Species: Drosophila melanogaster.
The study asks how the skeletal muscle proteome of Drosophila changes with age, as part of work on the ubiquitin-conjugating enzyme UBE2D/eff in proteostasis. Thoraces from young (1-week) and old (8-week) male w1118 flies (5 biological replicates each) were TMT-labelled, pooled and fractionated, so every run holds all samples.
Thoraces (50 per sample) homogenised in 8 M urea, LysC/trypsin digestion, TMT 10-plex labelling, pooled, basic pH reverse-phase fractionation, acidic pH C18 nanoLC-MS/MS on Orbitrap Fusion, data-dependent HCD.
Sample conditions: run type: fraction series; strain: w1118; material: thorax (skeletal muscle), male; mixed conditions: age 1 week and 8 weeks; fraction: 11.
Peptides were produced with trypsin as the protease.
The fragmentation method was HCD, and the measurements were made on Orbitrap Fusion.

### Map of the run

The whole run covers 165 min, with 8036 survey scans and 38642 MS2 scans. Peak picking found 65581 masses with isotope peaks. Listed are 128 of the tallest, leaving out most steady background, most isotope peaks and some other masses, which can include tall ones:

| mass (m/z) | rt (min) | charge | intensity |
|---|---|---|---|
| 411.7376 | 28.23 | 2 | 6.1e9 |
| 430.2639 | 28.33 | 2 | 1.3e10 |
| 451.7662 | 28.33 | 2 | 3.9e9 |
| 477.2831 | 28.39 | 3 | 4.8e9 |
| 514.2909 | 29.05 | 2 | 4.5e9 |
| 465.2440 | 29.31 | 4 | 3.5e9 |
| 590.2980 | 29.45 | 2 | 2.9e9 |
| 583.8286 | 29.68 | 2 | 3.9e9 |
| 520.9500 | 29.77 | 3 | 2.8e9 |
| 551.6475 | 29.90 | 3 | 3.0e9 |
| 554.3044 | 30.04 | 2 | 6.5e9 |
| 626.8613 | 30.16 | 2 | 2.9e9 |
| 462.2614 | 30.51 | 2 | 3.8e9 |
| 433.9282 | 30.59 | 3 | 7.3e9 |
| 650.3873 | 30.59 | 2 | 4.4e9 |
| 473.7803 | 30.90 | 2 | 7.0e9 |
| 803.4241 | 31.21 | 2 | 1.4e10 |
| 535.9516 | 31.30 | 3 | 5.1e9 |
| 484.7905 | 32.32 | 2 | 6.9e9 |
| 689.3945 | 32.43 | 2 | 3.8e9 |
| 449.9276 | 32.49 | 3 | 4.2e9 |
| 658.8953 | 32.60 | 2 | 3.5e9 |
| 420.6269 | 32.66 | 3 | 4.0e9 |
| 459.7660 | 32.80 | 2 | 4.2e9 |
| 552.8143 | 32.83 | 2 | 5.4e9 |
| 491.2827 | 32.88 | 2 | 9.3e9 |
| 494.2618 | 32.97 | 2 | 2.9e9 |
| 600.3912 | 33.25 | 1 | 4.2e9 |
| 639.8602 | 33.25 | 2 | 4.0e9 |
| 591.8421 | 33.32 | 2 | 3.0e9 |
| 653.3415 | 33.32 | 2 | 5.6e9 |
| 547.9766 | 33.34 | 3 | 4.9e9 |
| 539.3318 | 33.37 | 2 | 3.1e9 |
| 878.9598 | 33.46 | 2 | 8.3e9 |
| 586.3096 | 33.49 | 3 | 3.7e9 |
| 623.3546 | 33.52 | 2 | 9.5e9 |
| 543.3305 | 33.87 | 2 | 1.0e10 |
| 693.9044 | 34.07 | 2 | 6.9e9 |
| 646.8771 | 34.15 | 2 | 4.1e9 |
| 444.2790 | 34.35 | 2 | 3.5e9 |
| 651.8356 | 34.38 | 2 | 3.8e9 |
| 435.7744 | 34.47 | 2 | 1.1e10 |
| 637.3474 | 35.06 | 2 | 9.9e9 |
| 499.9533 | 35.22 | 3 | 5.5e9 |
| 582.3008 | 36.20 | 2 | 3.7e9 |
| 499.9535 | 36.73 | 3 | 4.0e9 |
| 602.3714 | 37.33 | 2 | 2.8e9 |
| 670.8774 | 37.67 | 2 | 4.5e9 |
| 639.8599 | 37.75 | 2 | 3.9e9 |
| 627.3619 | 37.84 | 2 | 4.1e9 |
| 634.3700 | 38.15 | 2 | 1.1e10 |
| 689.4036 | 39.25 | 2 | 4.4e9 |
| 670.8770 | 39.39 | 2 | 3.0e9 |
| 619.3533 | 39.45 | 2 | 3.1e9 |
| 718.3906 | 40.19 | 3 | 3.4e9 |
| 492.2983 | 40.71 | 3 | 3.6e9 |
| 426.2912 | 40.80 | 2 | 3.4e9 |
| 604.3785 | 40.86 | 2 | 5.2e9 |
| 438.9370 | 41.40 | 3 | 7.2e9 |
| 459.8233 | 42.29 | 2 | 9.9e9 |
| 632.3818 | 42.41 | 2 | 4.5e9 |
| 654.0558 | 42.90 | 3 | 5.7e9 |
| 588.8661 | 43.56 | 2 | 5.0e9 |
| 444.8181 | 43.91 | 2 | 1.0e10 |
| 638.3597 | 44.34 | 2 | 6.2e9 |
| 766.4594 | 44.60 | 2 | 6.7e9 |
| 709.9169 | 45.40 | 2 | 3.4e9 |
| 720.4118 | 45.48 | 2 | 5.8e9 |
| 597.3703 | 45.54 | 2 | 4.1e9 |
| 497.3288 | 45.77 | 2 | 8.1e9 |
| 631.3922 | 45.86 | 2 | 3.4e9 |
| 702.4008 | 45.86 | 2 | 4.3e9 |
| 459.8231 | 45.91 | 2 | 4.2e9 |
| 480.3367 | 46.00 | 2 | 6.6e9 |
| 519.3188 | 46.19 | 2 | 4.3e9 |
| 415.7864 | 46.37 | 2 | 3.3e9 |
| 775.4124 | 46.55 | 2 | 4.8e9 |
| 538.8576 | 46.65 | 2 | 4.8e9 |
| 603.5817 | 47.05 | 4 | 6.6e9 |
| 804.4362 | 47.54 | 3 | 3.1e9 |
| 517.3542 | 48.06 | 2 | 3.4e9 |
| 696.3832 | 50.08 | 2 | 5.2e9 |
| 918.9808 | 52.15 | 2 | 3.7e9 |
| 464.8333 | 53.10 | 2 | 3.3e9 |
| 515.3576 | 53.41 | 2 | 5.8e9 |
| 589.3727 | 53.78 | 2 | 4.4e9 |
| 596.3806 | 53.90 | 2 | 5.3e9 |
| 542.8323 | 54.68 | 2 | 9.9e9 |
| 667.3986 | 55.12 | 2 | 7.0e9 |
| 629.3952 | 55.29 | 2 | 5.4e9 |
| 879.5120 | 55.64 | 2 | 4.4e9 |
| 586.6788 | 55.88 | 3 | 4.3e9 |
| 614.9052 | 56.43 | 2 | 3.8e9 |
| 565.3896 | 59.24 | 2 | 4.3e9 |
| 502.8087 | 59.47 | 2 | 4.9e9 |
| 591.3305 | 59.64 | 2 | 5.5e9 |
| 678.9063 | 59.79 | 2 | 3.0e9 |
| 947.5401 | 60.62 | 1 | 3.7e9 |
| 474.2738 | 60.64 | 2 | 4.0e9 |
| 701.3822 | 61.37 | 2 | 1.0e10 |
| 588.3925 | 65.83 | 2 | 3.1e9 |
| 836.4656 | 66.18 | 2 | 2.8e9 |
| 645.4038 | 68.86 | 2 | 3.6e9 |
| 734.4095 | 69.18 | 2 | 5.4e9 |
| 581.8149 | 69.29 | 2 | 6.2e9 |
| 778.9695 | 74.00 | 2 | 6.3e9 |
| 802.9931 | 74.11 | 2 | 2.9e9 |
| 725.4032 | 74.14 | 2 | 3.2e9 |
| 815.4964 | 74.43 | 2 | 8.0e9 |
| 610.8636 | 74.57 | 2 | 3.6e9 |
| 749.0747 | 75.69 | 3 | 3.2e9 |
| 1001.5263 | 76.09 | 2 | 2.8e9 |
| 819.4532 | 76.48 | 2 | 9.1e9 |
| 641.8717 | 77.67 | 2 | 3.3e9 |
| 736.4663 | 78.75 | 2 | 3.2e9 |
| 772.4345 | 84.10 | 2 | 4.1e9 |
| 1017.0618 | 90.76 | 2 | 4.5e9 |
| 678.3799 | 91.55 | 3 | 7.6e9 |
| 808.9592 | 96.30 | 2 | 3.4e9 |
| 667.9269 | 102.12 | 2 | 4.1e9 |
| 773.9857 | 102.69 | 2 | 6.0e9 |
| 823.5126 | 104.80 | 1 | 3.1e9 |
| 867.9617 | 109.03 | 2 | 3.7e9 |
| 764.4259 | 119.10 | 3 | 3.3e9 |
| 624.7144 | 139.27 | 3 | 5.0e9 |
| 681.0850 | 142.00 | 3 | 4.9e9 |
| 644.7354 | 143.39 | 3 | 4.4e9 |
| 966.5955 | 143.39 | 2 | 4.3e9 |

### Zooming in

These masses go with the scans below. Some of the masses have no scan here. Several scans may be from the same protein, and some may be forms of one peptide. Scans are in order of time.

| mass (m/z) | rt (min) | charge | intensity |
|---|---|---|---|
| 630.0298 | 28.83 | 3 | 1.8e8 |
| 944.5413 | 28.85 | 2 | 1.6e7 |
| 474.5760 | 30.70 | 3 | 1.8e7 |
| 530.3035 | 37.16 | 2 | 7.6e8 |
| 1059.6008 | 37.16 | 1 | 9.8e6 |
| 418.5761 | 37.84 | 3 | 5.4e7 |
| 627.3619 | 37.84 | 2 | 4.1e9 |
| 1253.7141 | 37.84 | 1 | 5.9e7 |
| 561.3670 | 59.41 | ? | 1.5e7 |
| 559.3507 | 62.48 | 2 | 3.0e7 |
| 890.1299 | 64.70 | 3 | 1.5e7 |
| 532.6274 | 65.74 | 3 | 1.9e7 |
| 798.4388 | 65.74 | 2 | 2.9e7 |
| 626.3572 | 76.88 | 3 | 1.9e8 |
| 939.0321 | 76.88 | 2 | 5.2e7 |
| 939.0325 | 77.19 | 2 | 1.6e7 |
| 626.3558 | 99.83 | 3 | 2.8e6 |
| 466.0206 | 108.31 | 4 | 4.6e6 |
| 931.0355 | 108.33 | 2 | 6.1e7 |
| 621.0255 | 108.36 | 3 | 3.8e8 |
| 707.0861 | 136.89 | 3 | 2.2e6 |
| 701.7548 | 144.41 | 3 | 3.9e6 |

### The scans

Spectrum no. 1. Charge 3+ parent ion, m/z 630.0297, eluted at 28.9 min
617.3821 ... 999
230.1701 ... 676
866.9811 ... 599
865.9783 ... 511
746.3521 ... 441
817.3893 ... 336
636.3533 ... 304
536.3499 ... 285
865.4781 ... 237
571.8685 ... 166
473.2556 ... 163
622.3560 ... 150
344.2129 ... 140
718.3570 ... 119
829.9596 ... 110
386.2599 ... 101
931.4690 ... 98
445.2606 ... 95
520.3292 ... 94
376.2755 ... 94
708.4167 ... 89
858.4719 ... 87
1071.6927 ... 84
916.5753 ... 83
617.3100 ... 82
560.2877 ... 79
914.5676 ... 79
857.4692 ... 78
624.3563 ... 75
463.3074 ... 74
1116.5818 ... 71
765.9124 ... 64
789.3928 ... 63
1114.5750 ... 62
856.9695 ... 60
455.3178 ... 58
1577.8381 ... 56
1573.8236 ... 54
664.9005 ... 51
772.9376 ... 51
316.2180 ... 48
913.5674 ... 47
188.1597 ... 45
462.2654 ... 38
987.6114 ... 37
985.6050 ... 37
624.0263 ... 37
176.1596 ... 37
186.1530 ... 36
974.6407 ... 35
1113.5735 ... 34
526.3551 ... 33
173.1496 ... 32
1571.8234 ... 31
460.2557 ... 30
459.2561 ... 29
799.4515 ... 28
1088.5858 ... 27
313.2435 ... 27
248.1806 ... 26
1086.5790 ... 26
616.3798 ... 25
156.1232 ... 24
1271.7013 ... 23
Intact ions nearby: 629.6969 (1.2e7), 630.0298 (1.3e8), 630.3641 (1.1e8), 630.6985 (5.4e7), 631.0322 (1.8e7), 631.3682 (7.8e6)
Call: [TMT6plex]-NESGEAPK[TMT6plex]PGSK[TMT6plex]
Assignment confidence: 99%
Peak assignments: cleaved tag = 230.17, a1 = 316.22, b1 = 344.21, y1 = 376.28, a2 = 445.26, internal-PK[TMT6plex] = 455.32, y2 = 463.31, b2 = 473.26, y3 = 520.33, internal-APK[TMT6plex] = 526.36, y6²⁺ = 536.35, b3 = 560.29, y7²⁺ = 571.87, b4 = 617.31, y4 = 617.38, parent-H2O³⁺ = 624.03, parent-NH3³⁺ = 624.36, b8²⁺ = 636.35, y9²⁺ = 664.90, y10²⁺ = 708.42, a5 = 718.36, b5 = 746.35, y11²⁺ = 772.94, a6 = 789.39, b6 = 817.39, y5 = 974.64, y6 = 1071.69, b8 = 1271.70

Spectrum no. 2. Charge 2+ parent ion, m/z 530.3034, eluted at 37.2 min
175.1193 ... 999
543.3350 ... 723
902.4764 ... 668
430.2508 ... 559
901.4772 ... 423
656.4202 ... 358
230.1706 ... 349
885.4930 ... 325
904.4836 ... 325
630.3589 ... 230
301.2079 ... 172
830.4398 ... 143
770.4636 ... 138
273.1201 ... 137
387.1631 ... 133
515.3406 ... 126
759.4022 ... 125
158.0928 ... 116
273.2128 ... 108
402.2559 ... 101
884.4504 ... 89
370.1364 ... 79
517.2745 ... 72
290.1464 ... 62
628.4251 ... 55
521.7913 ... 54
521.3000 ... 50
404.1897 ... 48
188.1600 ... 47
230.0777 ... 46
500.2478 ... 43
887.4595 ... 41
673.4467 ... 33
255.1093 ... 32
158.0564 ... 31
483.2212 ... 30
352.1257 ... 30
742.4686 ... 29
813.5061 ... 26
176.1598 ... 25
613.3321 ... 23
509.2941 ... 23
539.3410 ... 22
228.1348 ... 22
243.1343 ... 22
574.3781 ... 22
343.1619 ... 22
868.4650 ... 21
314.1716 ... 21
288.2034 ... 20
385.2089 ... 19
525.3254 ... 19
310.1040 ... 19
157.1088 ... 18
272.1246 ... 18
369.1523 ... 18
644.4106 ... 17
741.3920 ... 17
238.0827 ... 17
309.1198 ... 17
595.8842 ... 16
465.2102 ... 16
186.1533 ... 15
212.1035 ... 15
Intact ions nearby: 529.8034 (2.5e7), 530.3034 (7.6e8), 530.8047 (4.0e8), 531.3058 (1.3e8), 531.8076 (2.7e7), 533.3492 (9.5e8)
Call: [TMT6plex]-AELLNDR
Assignment confidence: 99%
Peak assignments: y1-H2O = 157.11, y1-NH3 = 158.09, y1 = 175.12, internal-LN = 228.13, internal-ND = 230.08, cleaved tag = 230.17, internal-EL = 243.13, y2-NH3 = 273.12, a1 = 273.21, y2 = 290.15, b1 = 301.21, internal-LND = 343.16, y3-NH3 = 387.16, a2 = 402.26, y3 = 404.19, b2 = 430.25, y4-NH3 = 500.25, a3 = 515.34, y4 = 517.27, parent-H2O²⁺ = 521.30, parent-NH3²⁺ = 521.79, b3-H2O = 525.33, b3 = 543.34, y5-NH3 = 613.33, a4 = 628.43, y5 = 630.36, b4 = 656.42, y6-H2O = 741.39, a5 = 742.47, y6 = 759.40, b5 = 770.46, b6-NH3 = 868.47, b6 = 885.49

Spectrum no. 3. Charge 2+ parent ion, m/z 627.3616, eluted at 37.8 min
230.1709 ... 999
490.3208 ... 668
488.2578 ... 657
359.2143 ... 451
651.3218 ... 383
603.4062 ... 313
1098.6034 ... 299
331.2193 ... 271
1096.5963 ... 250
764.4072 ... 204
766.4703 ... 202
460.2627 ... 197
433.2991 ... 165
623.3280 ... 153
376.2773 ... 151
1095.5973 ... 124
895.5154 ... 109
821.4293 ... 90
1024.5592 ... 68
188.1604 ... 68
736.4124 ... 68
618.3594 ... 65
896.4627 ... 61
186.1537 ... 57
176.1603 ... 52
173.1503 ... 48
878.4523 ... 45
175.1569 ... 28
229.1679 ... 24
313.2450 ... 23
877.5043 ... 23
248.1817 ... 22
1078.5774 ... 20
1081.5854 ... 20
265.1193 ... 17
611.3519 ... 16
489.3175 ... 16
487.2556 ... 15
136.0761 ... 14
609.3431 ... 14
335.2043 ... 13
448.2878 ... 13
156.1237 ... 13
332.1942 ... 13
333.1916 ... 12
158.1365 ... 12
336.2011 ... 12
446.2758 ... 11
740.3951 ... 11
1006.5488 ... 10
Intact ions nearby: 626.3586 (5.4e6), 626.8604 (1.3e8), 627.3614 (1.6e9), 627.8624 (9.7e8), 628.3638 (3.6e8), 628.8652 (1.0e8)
Call: [TMT6plex]-EEYLGGK[TMT6plex]
Assignment confidence: 99%
Peak assignments: imm(Y) = 136.08, cleaved tag = 230.17, a1 = 331.22, b1 = 359.21, y1 = 376.28, y2 = 433.30, a2 = 460.26, b2 = 488.26, y3 = 490.32, y4 = 603.41, parent-H2O²⁺ = 618.36, a3 = 623.33, b3 = 651.32, a4 = 736.41, b4 = 764.41, y5 = 766.47, b5 = 821.43, y6-H2O = 877.50, b6 = 878.45, y6 = 895.52

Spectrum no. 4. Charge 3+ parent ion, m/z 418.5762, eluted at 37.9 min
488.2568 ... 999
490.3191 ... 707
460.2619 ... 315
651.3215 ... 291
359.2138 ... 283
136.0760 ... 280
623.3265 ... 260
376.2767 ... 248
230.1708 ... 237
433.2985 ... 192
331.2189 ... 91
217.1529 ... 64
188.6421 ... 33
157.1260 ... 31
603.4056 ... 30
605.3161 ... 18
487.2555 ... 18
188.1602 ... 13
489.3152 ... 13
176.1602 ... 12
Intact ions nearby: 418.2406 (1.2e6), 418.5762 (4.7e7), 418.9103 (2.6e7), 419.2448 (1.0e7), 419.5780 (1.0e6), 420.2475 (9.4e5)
Same neutral mass as scan 3, in a different charge state and at about the same time. Shared peaks include scan 3's b1, b2, b3, y1, y2, y3 and y4.
Call: [TMT6plex]-EEYLGGK[TMT6plex]
Assignment confidence: 99%
Peak assignments: imm(Y) = 136.08, y1²⁺ = 188.64, y2²⁺ = 217.15, cleaved tag = 230.17, a1 = 331.22, b1 = 359.21, y1 = 376.28, y2 = 433.30, a2 = 460.26, b2 = 488.26, y3 = 490.32, y4 = 603.41, a3 = 623.33, b3 = 651.32

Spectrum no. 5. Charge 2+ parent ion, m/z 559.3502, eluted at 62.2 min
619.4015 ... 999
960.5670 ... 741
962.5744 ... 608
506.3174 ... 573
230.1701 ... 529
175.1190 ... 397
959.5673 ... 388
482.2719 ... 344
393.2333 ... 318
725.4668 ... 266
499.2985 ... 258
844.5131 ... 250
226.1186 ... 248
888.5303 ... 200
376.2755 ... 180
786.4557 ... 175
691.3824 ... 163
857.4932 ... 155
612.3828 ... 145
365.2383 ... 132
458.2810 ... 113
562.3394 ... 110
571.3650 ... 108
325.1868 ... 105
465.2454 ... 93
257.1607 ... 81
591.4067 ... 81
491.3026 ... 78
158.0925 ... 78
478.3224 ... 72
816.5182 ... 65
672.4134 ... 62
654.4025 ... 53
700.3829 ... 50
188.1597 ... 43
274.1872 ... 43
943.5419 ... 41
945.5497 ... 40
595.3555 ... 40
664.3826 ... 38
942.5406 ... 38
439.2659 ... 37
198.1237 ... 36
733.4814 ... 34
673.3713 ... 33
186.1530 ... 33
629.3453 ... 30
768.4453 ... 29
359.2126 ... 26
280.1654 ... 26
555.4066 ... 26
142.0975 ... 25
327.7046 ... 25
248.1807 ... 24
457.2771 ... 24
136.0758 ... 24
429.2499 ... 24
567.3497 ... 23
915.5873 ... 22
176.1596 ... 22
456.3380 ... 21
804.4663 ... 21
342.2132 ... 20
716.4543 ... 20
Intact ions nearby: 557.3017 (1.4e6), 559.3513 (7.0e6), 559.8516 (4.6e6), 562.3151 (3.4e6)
Call: [TMT6plex]-YLLPQVR
Assignment confidence: 99%
Peak assignments: imm(Y) = 136.08, y1-NH3 = 158.09, y1 = 175.12, internal-PQ-CO = 198.12, internal-PQ = 226.12, cleaved tag = 230.17, y2-NH3 = 257.16, y2 = 274.19, internal-PQV = 325.19, a1 = 365.24, b1 = 393.23, a2 = 478.32, y4-NH3 = 482.27, y4 = 499.30, b2 = 506.32, a3 = 591.41, y5-NH3 = 595.36, y5 = 612.38, b3 = 619.40, b4 = 716.45, y6 = 725.47, a5 = 816.52, b5 = 844.51

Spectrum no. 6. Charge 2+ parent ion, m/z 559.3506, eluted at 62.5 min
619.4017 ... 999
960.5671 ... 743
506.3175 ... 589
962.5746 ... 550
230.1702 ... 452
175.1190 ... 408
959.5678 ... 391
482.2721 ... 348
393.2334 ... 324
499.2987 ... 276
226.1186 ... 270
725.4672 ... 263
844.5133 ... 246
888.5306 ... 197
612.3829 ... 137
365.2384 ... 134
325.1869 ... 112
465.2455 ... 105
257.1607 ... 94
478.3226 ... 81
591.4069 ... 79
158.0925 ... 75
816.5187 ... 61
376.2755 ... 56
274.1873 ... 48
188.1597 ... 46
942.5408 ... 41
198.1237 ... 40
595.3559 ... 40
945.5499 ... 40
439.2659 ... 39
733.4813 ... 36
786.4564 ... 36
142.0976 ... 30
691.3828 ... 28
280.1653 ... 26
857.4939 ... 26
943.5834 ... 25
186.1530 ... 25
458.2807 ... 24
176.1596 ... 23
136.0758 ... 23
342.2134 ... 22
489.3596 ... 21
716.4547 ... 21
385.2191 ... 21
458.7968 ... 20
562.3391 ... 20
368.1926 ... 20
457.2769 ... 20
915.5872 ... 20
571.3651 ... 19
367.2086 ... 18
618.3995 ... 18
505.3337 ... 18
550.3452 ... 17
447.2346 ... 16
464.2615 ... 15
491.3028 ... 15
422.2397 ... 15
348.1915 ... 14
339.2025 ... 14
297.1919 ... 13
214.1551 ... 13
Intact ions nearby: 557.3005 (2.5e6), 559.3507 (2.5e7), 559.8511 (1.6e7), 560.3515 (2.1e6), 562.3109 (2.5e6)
Same precursor as scan 5 and at about the same time. The peaks in common include that scan's b3, b4, b5, y1, y2, y4, y5 and y6.
Call: [TMT6plex]-YLLPQVR
Assignment confidence: 99%
Peak assignments: imm(Y) = 136.08, y1-NH3 = 158.09, y1 = 175.12, internal-PQ-CO = 198.12, internal-PQ = 226.12, cleaved tag = 230.17, y2-NH3 = 257.16, y2 = 274.19, internal-PQV = 325.19, internal-LPQ = 339.20, a1 = 365.24, y3-NH3 = 385.22, b1 = 393.23, a2 = 478.32, y4-NH3 = 482.27, y4 = 499.30, b2 = 506.32, parent-H2O²⁺ = 550.35, a3 = 591.41, y5-NH3 = 595.36, y5 = 612.38, b3 = 619.40, b4 = 716.45, y6 = 725.47, a5 = 816.52, b5 = 844.51, a6 = 915.59, b6 = 943.58

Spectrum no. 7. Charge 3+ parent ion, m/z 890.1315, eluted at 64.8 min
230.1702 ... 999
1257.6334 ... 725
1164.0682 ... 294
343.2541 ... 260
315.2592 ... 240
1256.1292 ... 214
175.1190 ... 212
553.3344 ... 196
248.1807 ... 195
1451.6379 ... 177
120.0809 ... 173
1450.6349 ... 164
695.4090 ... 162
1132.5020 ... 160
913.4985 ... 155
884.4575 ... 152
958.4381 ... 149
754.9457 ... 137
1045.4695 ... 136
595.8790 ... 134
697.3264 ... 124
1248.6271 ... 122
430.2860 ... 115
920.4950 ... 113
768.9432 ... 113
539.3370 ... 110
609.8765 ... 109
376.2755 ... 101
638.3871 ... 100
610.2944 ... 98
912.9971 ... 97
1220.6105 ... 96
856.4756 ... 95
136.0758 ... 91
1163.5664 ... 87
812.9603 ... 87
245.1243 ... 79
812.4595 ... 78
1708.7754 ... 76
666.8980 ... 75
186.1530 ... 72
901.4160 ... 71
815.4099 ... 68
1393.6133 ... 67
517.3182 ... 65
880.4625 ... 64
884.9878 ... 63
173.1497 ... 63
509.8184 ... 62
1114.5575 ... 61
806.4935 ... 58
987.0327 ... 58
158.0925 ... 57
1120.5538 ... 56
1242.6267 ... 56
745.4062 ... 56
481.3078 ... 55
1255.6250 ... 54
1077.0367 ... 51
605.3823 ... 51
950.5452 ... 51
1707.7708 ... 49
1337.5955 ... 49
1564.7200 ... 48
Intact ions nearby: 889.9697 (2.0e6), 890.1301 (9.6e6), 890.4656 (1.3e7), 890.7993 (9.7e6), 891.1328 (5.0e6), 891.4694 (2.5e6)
Call: [TMT6plex]-ISSSK[TMT6plex]GSLGGGFSSGGFSGGSFSR
Assignment confidence: 99%
Peak assignments: imm(F) = 120.08, y1-NH3 = 158.09, y1 = 175.12, cleaved tag = 230.17, y2-NH3 = 245.12, a1 = 315.26, b1 = 343.25, b2 = 430.29, b5²⁺ = 481.31, b6²⁺ = 509.82, b3 = 517.32, b7²⁺ = 553.33, b8²⁺ = 609.88, y6 = 610.29, b9²⁺ = 638.39, b10²⁺ = 666.90, b11²⁺ = 695.41, y7 = 697.33, b12²⁺ = 768.94, b13²⁺ = 812.46, b13²⁺ M+1 = 812.96, parent-NH3³⁺ = 884.46, y9 = 901.42, b16²⁺ = 913.00, b16²⁺ M+1 = 913.50, y10 = 958.44, y11 = 1045.47, y12 = 1132.50, y23²⁺ = 1163.57, y15 = 1393.61, y16 = 1450.63, y16 M+1 = 1451.64, y19 = 1707.77, y19 M+1 = 1708.78

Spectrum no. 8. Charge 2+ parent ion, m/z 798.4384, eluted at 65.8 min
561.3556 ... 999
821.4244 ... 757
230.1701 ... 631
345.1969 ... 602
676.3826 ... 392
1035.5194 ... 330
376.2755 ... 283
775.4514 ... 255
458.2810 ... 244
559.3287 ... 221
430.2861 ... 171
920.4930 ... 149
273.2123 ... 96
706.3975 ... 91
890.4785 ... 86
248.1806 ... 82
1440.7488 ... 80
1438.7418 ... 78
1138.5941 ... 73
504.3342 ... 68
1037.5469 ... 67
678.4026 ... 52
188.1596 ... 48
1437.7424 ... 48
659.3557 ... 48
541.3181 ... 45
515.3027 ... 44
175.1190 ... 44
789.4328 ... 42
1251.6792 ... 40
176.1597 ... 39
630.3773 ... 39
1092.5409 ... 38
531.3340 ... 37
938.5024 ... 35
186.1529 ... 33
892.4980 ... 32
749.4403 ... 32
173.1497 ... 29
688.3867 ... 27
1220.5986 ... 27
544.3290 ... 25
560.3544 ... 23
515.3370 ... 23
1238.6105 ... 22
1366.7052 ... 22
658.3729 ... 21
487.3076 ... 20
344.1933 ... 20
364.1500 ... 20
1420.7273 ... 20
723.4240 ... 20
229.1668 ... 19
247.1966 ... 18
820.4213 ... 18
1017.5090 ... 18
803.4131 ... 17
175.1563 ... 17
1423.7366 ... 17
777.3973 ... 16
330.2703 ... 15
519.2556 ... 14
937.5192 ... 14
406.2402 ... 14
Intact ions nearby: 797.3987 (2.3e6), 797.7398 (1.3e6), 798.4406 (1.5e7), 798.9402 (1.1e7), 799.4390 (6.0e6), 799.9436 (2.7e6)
Call: [TMT6plex]-DITFDVDGQK[TMT6plex]
Assignment confidence: 99%
Peak assignments: cleaved tag = 230.17, b1 = 345.20, internal-TFD = 364.15, y1 = 376.28, a2 = 430.29, b2 = 458.28, y2-NH3 = 487.31, y2 = 504.33, a3 = 531.33, b3-H2O = 541.32, y3-NH3 = 544.33, b3 = 559.33, y3 = 561.36, y4-H2O = 658.37, y4-NH3 = 659.36, y4 = 676.38, a4 = 678.40, b4-H2O = 688.39, b4 = 706.40, y5 = 775.45, parent-H2O²⁺ = 789.43, b5-H2O = 803.41, b5 = 821.42, y6 = 890.48, a6 = 892.50, b6 = 920.49, b7-H2O = 1017.51, b7 = 1035.52, y7 = 1037.55, b8 = 1092.54, y8 = 1138.59, b9 = 1220.60, y9 = 1251.68

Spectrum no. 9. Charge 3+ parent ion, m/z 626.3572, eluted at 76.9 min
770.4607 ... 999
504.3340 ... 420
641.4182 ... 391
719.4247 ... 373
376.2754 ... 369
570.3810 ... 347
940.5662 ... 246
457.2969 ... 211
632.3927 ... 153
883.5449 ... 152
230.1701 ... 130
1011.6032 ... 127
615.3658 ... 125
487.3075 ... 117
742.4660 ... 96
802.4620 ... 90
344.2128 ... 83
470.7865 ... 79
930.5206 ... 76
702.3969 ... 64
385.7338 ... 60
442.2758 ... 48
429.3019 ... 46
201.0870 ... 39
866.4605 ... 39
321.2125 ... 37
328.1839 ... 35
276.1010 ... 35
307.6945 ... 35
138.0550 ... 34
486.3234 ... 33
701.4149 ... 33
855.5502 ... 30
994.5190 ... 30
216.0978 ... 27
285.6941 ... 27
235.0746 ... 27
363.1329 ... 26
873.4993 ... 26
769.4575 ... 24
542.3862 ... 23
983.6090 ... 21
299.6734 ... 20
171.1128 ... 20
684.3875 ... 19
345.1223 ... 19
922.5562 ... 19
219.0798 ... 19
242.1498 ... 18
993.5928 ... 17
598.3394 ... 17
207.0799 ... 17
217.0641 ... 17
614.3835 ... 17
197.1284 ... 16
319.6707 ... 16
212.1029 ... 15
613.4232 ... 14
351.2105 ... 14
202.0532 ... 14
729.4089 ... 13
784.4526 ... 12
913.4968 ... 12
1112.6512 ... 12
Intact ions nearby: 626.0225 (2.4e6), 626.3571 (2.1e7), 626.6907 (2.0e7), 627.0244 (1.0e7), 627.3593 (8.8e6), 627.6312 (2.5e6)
Call: [TMT6plex]-NLLAEIGAM[Oxidation]SQQK[TMT6plex]
Assignment confidence: 99%
Peak assignments: internal-IG = 171.11, internal-AE = 201.09, internal-M[Oxidation]S-CO = 207.08, internal-SQ = 216.10, internal-M[Oxidation]S-H2O = 217.06, internal-AM[Oxidation] = 219.08, cleaved tag = 230.17, internal-M[Oxidation]S = 235.07, internal-IGA = 242.15, internal-GAM[Oxidation] = 276.10, b1 = 344.21, internal-M[Oxidation]SQ-H2O = 345.12, y4-H2O²⁺ = 351.21, internal-M[Oxidation]SQ = 363.13, y1 = 376.28, a2 = 429.30, b2 = 457.30, y2-H2O = 486.32, y2-NH3 = 487.31, y2 = 504.33, a3 = 542.39, b3 = 570.38, a4 = 613.42, y3-H2O = 614.38, y3-NH3 = 615.37, y3 = 632.39, b4 = 641.42, y4-H2O = 701.41, y4-NH3 = 702.40, y4 = 719.42, a5 = 742.47, b5 = 770.46, y5-CH4SO = 802.46, a6 = 855.55, y5 = 866.46, y6-CH4SO = 873.50, b6 = 883.54, b7-H2O = 922.56, y7-CH4SO = 930.52, b7 = 940.57, a8 = 983.61, b8-H2O = 993.59, y7 = 994.52, b8 = 1011.60

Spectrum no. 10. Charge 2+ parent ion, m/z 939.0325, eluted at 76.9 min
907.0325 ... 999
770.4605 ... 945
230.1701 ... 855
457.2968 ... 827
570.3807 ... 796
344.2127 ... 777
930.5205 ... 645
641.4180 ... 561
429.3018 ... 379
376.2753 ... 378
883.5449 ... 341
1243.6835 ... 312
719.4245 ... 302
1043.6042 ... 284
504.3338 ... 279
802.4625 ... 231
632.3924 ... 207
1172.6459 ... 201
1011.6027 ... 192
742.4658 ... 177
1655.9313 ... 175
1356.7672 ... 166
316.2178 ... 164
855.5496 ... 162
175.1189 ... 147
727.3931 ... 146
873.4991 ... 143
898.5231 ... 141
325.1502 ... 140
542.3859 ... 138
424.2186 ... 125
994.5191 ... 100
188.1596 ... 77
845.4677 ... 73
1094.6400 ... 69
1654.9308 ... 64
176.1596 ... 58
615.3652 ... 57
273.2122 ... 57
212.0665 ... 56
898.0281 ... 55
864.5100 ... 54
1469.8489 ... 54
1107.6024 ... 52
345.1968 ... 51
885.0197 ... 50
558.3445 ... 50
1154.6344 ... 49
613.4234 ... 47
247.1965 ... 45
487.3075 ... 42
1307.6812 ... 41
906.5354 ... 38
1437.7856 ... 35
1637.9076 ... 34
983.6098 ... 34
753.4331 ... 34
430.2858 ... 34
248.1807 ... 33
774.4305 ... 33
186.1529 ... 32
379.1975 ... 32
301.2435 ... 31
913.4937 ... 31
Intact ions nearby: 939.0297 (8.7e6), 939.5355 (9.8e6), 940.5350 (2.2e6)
The same neutral mass as scan 9, at another charge and at about the same time. Shared peaks include that scan's b5, b6, b8, y1, y2, y3, y4 and y7.
Call: [TMT6plex]-NLLAEIGAM[Oxidation]SQQK[TMT6plex]
Assignment confidence: 99%
Peak assignments: cleaved tag = 230.17, a1 = 316.22, b1 = 344.21, y1 = 376.28, a2 = 429.30, b2 = 457.30, y2-NH3 = 487.31, y2 = 504.33, a3 = 542.39, b3 = 570.38, a4 = 613.42, y3-NH3 = 615.37, y3 = 632.39, b4 = 641.42, y4 = 719.42, a5 = 742.47, b5-NH3 = 753.43, b5 = 770.46, y5-CH4SO = 802.46, a6 = 855.55, y6-CH4SO = 873.50, b6 = 883.54, parent-CH4SO²⁺ = 907.03, parent-NH3²⁺ = 930.52, a8 = 983.61, y7 = 994.52, b8 = 1011.60, y8-CH4SO = 1043.60, b9-CH4SO = 1094.64, y8 = 1107.60, y9-CH4SO = 1172.65, y10-CH4SO = 1243.68, y10 = 1307.68, y11-CH4SO = 1356.77, b12-CH4SO = 1437.79, y12-CH4SO = 1469.85

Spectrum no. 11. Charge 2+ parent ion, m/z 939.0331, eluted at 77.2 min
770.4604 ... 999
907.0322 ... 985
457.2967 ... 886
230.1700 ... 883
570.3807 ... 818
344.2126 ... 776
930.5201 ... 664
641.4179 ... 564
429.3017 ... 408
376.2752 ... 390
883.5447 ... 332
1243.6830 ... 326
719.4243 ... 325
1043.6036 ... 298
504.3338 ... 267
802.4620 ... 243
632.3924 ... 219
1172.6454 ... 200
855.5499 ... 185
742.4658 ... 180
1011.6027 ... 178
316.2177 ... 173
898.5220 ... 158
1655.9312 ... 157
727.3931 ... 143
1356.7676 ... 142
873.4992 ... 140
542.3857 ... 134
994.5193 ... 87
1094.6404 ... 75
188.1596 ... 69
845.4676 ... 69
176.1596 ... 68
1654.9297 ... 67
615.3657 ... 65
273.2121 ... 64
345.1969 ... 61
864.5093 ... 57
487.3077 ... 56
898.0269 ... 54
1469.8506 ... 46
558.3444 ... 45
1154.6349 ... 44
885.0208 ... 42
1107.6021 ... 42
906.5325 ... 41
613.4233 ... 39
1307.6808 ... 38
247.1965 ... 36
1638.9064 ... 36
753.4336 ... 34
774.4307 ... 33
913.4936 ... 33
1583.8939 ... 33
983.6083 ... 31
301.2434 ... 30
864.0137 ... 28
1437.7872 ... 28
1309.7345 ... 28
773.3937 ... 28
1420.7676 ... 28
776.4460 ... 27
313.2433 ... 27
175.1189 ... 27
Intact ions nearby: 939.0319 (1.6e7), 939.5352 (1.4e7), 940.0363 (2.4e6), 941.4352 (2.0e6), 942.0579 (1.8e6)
Same precursor as scan 10 and at about the same time. Recurring here: scan 10's b8, y1, y2, y3, y4, y7, y8 and y10.
Call: [TMT6plex]-NLLAEIGAM[Oxidation]SQQK[TMT6plex]
Assignment confidence: 99%
Peak assignments: cleaved tag = 230.17, a1 = 316.22, b1 = 344.21, y1 = 376.28, a2 = 429.30, b2 = 457.30, y2-NH3 = 487.31, y2 = 504.33, a3 = 542.39, b3 = 570.38, a4 = 613.42, y3-NH3 = 615.37, y3 = 632.39, b4 = 641.42, y4 = 719.42, a5 = 742.47, b5-NH3 = 753.43, b5 = 770.46, y5-CH4SO = 802.46, a6 = 855.55, y6-CH4SO = 873.50, b6 = 883.54, parent-CH4SO²⁺ = 907.03, parent-NH3²⁺ = 930.52, a8 = 983.61, y7 = 994.52, b8 = 1011.60, y8-CH4SO = 1043.60, b9-CH4SO = 1094.64, y8 = 1107.60, y9-CH4SO = 1172.65, y10-CH4SO = 1243.68, y10 = 1307.68, b11-CH4SO = 1309.73, y11-CH4SO = 1356.77, y11 = 1420.77, b12-CH4SO = 1437.79, y12-CH4SO = 1469.85

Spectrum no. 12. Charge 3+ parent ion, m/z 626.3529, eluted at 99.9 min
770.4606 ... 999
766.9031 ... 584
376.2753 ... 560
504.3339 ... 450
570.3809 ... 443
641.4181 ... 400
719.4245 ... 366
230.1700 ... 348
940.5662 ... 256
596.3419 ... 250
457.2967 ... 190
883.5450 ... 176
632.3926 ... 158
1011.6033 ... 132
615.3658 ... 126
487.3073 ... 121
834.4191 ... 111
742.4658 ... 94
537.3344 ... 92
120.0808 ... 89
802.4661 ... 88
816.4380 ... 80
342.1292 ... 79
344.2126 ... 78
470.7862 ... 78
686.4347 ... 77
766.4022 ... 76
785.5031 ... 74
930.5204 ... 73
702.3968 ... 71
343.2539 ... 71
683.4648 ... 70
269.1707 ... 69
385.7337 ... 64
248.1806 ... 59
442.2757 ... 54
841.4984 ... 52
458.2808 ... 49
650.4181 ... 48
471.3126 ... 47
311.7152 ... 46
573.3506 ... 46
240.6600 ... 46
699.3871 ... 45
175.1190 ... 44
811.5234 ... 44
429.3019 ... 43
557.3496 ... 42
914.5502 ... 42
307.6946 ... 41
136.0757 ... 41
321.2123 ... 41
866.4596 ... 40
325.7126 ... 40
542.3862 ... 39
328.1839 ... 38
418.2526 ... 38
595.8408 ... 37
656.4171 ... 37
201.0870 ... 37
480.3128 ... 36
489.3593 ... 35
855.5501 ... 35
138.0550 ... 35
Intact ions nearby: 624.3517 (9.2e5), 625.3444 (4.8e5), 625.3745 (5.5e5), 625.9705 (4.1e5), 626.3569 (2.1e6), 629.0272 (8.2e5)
The same precursor as scan 9, but 23 min later. Recurring here: that scan's b6, b7, b8, y1, y2, y3, y4 and y5.
Call: [TMT6plex]-NLLAEIGAM[Oxidation]SQQK[TMT6plex]
Assignment confidence: 90%
Peak assignments: internal-AE = 201.09, cleaved tag = 230.17, b1 = 344.21, y1 = 376.28, a2 = 429.30, b2 = 457.30, y2-NH3 = 487.31, y2 = 504.33, a3 = 542.39, b3 = 570.38, y3-NH3 = 615.37, y3 = 632.39, b4 = 641.42, y4-NH3 = 702.40, y4 = 719.42, a5 = 742.47, b5 = 770.46, y5-CH4SO = 802.47, a6 = 855.55, y5 = 866.46, b6 = 883.55, y7-CH4SO = 930.52, b7 = 940.57, b8 = 1011.60

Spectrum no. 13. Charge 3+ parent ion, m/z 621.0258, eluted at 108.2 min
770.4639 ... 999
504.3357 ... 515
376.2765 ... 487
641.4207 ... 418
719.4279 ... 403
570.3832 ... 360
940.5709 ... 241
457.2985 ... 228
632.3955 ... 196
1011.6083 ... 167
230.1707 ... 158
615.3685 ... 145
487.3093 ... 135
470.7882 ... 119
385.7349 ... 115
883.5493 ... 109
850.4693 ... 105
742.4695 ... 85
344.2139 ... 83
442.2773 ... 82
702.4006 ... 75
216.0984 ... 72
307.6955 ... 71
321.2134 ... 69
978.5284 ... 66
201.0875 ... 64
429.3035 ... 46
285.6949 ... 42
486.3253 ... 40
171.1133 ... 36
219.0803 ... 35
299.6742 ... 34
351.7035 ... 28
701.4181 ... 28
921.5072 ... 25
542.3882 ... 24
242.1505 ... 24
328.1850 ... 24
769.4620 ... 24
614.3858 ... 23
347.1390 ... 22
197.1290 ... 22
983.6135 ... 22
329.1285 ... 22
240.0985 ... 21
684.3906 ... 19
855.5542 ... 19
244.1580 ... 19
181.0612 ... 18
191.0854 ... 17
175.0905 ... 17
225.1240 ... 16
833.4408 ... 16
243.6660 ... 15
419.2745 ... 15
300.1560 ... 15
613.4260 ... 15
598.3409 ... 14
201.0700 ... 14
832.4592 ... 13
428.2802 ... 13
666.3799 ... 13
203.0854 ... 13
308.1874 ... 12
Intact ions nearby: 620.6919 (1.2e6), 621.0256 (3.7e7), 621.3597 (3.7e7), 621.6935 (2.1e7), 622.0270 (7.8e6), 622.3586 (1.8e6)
Relative to scan 12, the neutral mass is about 15.98 Da lighter. Shared peaks include that scan's b5, b6, b7, b8, y1, y2, y3 and y4. Shifted by that mass: scan 12's y5 to 850.47.
Call: [TMT6plex]-NLLAEIGAMSQQK[TMT6plex]
Assignment confidence: 99%
Peak assignments: internal-IG = 171.11, internal-AM-CO = 175.09, internal-MS-CO = 191.09, internal-MS-H2O = 201.07, internal-AE = 201.09, internal-AM = 203.09, internal-SQ = 216.10, internal-MS = 219.08, cleaved tag = 230.17, internal-IGA = 242.15, y2-NH3²⁺ = 244.16, internal-EIG = 300.16, y3-NH3²⁺ = 308.19, internal-MSQ-H2O = 329.13, b1 = 344.21, internal-MSQ = 347.14, y4-NH3²⁺ = 351.70, y1 = 376.28, a2 = 429.30, b2 = 457.30, y2-H2O = 486.33, y2-NH3 = 487.31, y2 = 504.34, a3 = 542.39, b3 = 570.38, a4 = 613.43, y3-H2O = 614.39, y3-NH3 = 615.37, y3 = 632.40, b4 = 641.42, y4-H2O = 701.42, y4-NH3 = 702.40, y4 = 719.43, a5 = 742.47, b5 = 770.46, y5-H2O = 832.46, y5-NH3 = 833.44, y5 = 850.47, a6 = 855.55, b6 = 883.55, y6 = 921.51, b7 = 940.57, y7 = 978.53, a8 = 983.61, b8 = 1011.61

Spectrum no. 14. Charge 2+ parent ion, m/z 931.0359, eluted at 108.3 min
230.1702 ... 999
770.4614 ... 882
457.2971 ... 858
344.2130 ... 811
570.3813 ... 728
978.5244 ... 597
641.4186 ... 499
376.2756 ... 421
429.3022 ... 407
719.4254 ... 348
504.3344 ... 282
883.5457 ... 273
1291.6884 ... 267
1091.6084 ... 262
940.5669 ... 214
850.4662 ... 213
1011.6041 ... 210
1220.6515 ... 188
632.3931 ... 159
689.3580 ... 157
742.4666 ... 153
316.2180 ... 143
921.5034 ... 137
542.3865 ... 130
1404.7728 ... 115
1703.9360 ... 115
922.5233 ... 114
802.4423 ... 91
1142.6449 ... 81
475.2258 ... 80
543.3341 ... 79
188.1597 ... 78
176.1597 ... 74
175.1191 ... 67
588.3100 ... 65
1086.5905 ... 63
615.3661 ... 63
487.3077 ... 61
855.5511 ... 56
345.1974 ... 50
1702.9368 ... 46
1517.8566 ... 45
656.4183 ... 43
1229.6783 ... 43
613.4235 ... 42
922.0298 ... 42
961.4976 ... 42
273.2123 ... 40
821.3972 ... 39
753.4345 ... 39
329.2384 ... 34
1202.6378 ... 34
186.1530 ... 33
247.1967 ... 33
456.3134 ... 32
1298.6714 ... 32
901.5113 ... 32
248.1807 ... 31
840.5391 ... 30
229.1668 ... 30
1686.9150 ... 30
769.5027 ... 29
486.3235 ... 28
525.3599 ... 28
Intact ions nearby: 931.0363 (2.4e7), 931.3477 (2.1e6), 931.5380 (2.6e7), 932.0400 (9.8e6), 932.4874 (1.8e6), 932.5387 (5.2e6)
The same neutral mass as scan 13, at another charge and at about the same time. Recurring here: scan 13's b8, y1, y2, y3, y4, y5, y6 and y7.
Call: [TMT6plex]-NLLAEIGAMSQQK[TMT6plex]
Assignment confidence: 99%
Peak assignments: cleaved tag = 230.17, a1 = 316.22, b1 = 344.21, y1 = 376.28, a2 = 429.30, b2 = 457.30, y2-H2O = 486.32, y2-NH3 = 487.31, y2 = 504.33, a3 = 542.39, b3 = 570.38, a4 = 613.42, y3-NH3 = 615.37, y3 = 632.39, b4 = 641.42, y4 = 719.43, a5 = 742.47, b5-NH3 = 753.43, b5 = 770.46, y5 = 850.47, a6 = 855.55, b6 = 883.55, y6 = 921.50, parent-H2O²⁺ = 922.03, parent-NH3²⁺ = 922.52, b7 = 940.57, y7-NH3 = 961.50, y7 = 978.52, b8 = 1011.60, y8 = 1091.61, b9 = 1142.64, y9-H2O = 1202.64, y9 = 1220.65, b10 = 1229.68, y10 = 1291.69, y11 = 1404.77, y12 = 1517.86

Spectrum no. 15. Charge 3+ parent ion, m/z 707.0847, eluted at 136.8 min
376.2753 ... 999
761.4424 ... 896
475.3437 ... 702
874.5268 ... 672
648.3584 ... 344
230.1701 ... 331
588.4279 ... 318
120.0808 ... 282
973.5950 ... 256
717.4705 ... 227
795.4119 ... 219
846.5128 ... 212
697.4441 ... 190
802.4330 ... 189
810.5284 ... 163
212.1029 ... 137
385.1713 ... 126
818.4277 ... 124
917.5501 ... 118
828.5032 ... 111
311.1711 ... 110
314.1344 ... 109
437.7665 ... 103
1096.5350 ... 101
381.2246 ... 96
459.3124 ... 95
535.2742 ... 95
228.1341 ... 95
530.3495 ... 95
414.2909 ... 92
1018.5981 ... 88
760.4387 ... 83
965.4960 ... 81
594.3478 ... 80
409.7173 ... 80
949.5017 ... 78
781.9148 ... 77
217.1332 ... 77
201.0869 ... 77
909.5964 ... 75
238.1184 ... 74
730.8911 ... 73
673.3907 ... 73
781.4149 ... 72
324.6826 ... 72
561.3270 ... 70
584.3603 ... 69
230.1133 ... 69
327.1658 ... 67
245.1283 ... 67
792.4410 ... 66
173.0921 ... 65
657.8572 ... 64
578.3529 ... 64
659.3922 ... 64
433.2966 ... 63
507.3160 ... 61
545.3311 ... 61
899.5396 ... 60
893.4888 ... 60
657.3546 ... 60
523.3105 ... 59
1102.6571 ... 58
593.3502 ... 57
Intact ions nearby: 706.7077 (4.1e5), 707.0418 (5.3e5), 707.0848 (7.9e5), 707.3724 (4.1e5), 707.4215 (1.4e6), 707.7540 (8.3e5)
Call: [TMT6plex]-AM[Oxidation]SLLIVQTAEELVK[TMT6plex]
Assignment confidence: 99%
Peak assignments: internal-TA = 173.09, internal-AE = 201.09, internal-QT-H2O = 212.10, internal-VQ = 228.13, internal-QT = 230.11, cleaved tag = 230.17, y1 = 376.28, y2 = 475.34, b3 = 535.27, b4-CH4SO = 584.36, y3 = 588.43, b4 = 648.36, b5-CH4SO = 697.44, y4 = 717.47, b5 = 761.44, b6-CH4SO = 810.53, y5-H2O = 828.50, y5 = 846.51, b6 = 874.53, y6-H2O = 899.54, b7-CH4SO = 909.60, y6 = 917.55, b7 = 973.60, y7 = 1018.60

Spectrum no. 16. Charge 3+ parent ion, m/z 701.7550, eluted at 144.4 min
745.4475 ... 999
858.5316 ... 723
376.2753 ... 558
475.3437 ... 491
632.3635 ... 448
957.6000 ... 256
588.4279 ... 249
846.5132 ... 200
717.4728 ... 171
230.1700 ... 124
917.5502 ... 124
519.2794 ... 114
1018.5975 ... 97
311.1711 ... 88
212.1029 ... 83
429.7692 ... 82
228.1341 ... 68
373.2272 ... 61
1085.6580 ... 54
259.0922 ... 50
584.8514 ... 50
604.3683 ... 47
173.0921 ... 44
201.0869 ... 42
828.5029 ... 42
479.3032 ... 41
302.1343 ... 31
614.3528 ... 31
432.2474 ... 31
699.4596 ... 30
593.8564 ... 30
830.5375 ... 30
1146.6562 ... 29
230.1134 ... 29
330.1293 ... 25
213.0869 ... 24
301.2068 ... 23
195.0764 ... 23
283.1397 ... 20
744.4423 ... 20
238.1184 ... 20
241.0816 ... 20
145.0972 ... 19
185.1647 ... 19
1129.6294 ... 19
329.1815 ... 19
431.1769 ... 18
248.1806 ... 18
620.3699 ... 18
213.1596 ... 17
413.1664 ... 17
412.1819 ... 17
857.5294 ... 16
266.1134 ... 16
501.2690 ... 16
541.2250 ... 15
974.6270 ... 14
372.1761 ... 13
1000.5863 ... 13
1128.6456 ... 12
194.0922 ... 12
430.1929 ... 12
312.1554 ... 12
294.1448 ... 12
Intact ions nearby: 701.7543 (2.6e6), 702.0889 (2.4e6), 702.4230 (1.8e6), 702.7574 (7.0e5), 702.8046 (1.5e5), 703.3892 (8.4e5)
Relative to scan 15, this peptide measures about 15.99 Da lighter. Shared peaks include scan 15's y1, y2, y3, y4, y5, y6 and y7. Shifted by that mass: that scan's b3 to 519.28, b4 to 632.36, b5 to 745.45, b6 to 858.53, b7 to 957.60.
Call: [TMT6plex]-AMSLLIVQTAEELVK[TMT6plex]
Assignment confidence: 99%
Peak assignments: internal-TA-CO = 145.10, internal-TA = 173.09, internal-IV-CO = 185.16, internal-AE = 201.09, internal-QT-H2O = 212.10, internal-IV = 213.16, internal-VQ = 228.13, internal-QT = 230.11, cleaved tag = 230.17, internal-EE-H2O = 241.08, internal-EE = 259.09, b1 = 301.21, internal-TAE = 302.13, internal-VQT-H2O = 311.17, internal-VQT = 329.18, internal-AEE = 330.13, internal-EEL = 372.18, y1 = 376.28, internal-QTAE = 430.19, internal-TAEE = 431.18, b2 = 432.25, y2 = 475.34, b3-H2O = 501.27, b3 = 519.28, y3 = 588.43, a4 = 604.37, b4-H2O = 614.35, b4 = 632.36, y4-H2O = 699.46, y4 = 717.47, b5 = 745.45, y5-H2O = 828.50, a6 = 830.54, y5 = 846.51, b6 = 858.53, y6 = 917.55, b7 = 957.60, y7-H2O = 1000.59, y7 = 1018.60, b8 = 1085.66, y8-H2O = 1128.65, y8-NH3 = 1129.63, y8 = 1146.66

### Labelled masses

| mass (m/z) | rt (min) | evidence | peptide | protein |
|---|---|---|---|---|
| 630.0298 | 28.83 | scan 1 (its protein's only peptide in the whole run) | [TMT6plex]-NESGEAPK[TMT6plex]PGSK[TMT6plex] | pzg (rests on one peptide) |
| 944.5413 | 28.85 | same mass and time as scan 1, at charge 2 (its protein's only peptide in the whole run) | [TMT6plex]-NESGEAPK[TMT6plex]PGSK[TMT6plex] | pzg (rests on one peptide) |
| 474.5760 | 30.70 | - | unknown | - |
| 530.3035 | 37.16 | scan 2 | [TMT6plex]-AELLNDR | Spn43Ab |
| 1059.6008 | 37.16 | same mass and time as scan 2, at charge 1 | [TMT6plex]-AELLNDR | Spn43Ab |
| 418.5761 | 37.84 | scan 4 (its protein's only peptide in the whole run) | [TMT6plex]-EEYLGGK[TMT6plex] | GH11762p (Q9VY05) (rests on one peptide) |
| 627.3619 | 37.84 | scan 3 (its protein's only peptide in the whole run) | [TMT6plex]-EEYLGGK[TMT6plex] | GH11762p (Q9VY05) (rests on one peptide) |
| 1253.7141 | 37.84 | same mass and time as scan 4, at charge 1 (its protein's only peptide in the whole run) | [TMT6plex]-EEYLGGK[TMT6plex] | GH11762p (Q9VY05) (rests on one peptide) |
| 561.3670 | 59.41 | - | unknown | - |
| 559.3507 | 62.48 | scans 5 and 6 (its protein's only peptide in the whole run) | [TMT6plex]-YLLPQVR | hzg (rests on one peptide) |
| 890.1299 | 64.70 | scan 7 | [TMT6plex]-ISSSK[TMT6plex]GSLGGGFSSGGFSGGSFSR | KRT10 of Homo sapiens (or a close relative), a contaminant |
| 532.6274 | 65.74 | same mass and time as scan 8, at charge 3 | [TMT6plex]-DITFDVDGQK[TMT6plex] | Cyp9f2 |
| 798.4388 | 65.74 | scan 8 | [TMT6plex]-DITFDVDGQK[TMT6plex] | Cyp9f2 |
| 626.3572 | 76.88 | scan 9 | [TMT6plex]-NLLAEIGAM[Oxidation]SQQK[TMT6plex] | Spn43Ab |
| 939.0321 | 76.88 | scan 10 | [TMT6plex]-NLLAEIGAM[Oxidation]SQQK[TMT6plex] | Spn43Ab |
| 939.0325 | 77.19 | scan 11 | [TMT6plex]-NLLAEIGAM[Oxidation]SQQK[TMT6plex] | Spn43Ab |
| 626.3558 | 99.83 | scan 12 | [TMT6plex]-NLLAEIGAM[Oxidation]SQQK[TMT6plex] | Spn43Ab |
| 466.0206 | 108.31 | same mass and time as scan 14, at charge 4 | [TMT6plex]-NLLAEIGAMSQQK[TMT6plex] | Spn43Ab |
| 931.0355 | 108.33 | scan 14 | [TMT6plex]-NLLAEIGAMSQQK[TMT6plex] | Spn43Ab |
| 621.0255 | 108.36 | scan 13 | [TMT6plex]-NLLAEIGAMSQQK[TMT6plex] | Spn43Ab |
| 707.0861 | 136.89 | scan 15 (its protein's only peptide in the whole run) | [TMT6plex]-AM[Oxidation]SLLIVQTAEELVK[TMT6plex] | fws (rests on one peptide) |
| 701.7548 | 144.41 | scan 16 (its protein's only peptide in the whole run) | [TMT6plex]-AMSLLIVQTAEELVK[TMT6plex] | fws (rests on one peptide) |

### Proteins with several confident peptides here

- Scans 2, 9, 10, 11, 12, 13 and 14: 2 peptides of FI01422p (Spn43Ab, A1Z6V5). These scans cover residues 171-177 and 271-283 of its 393 residues.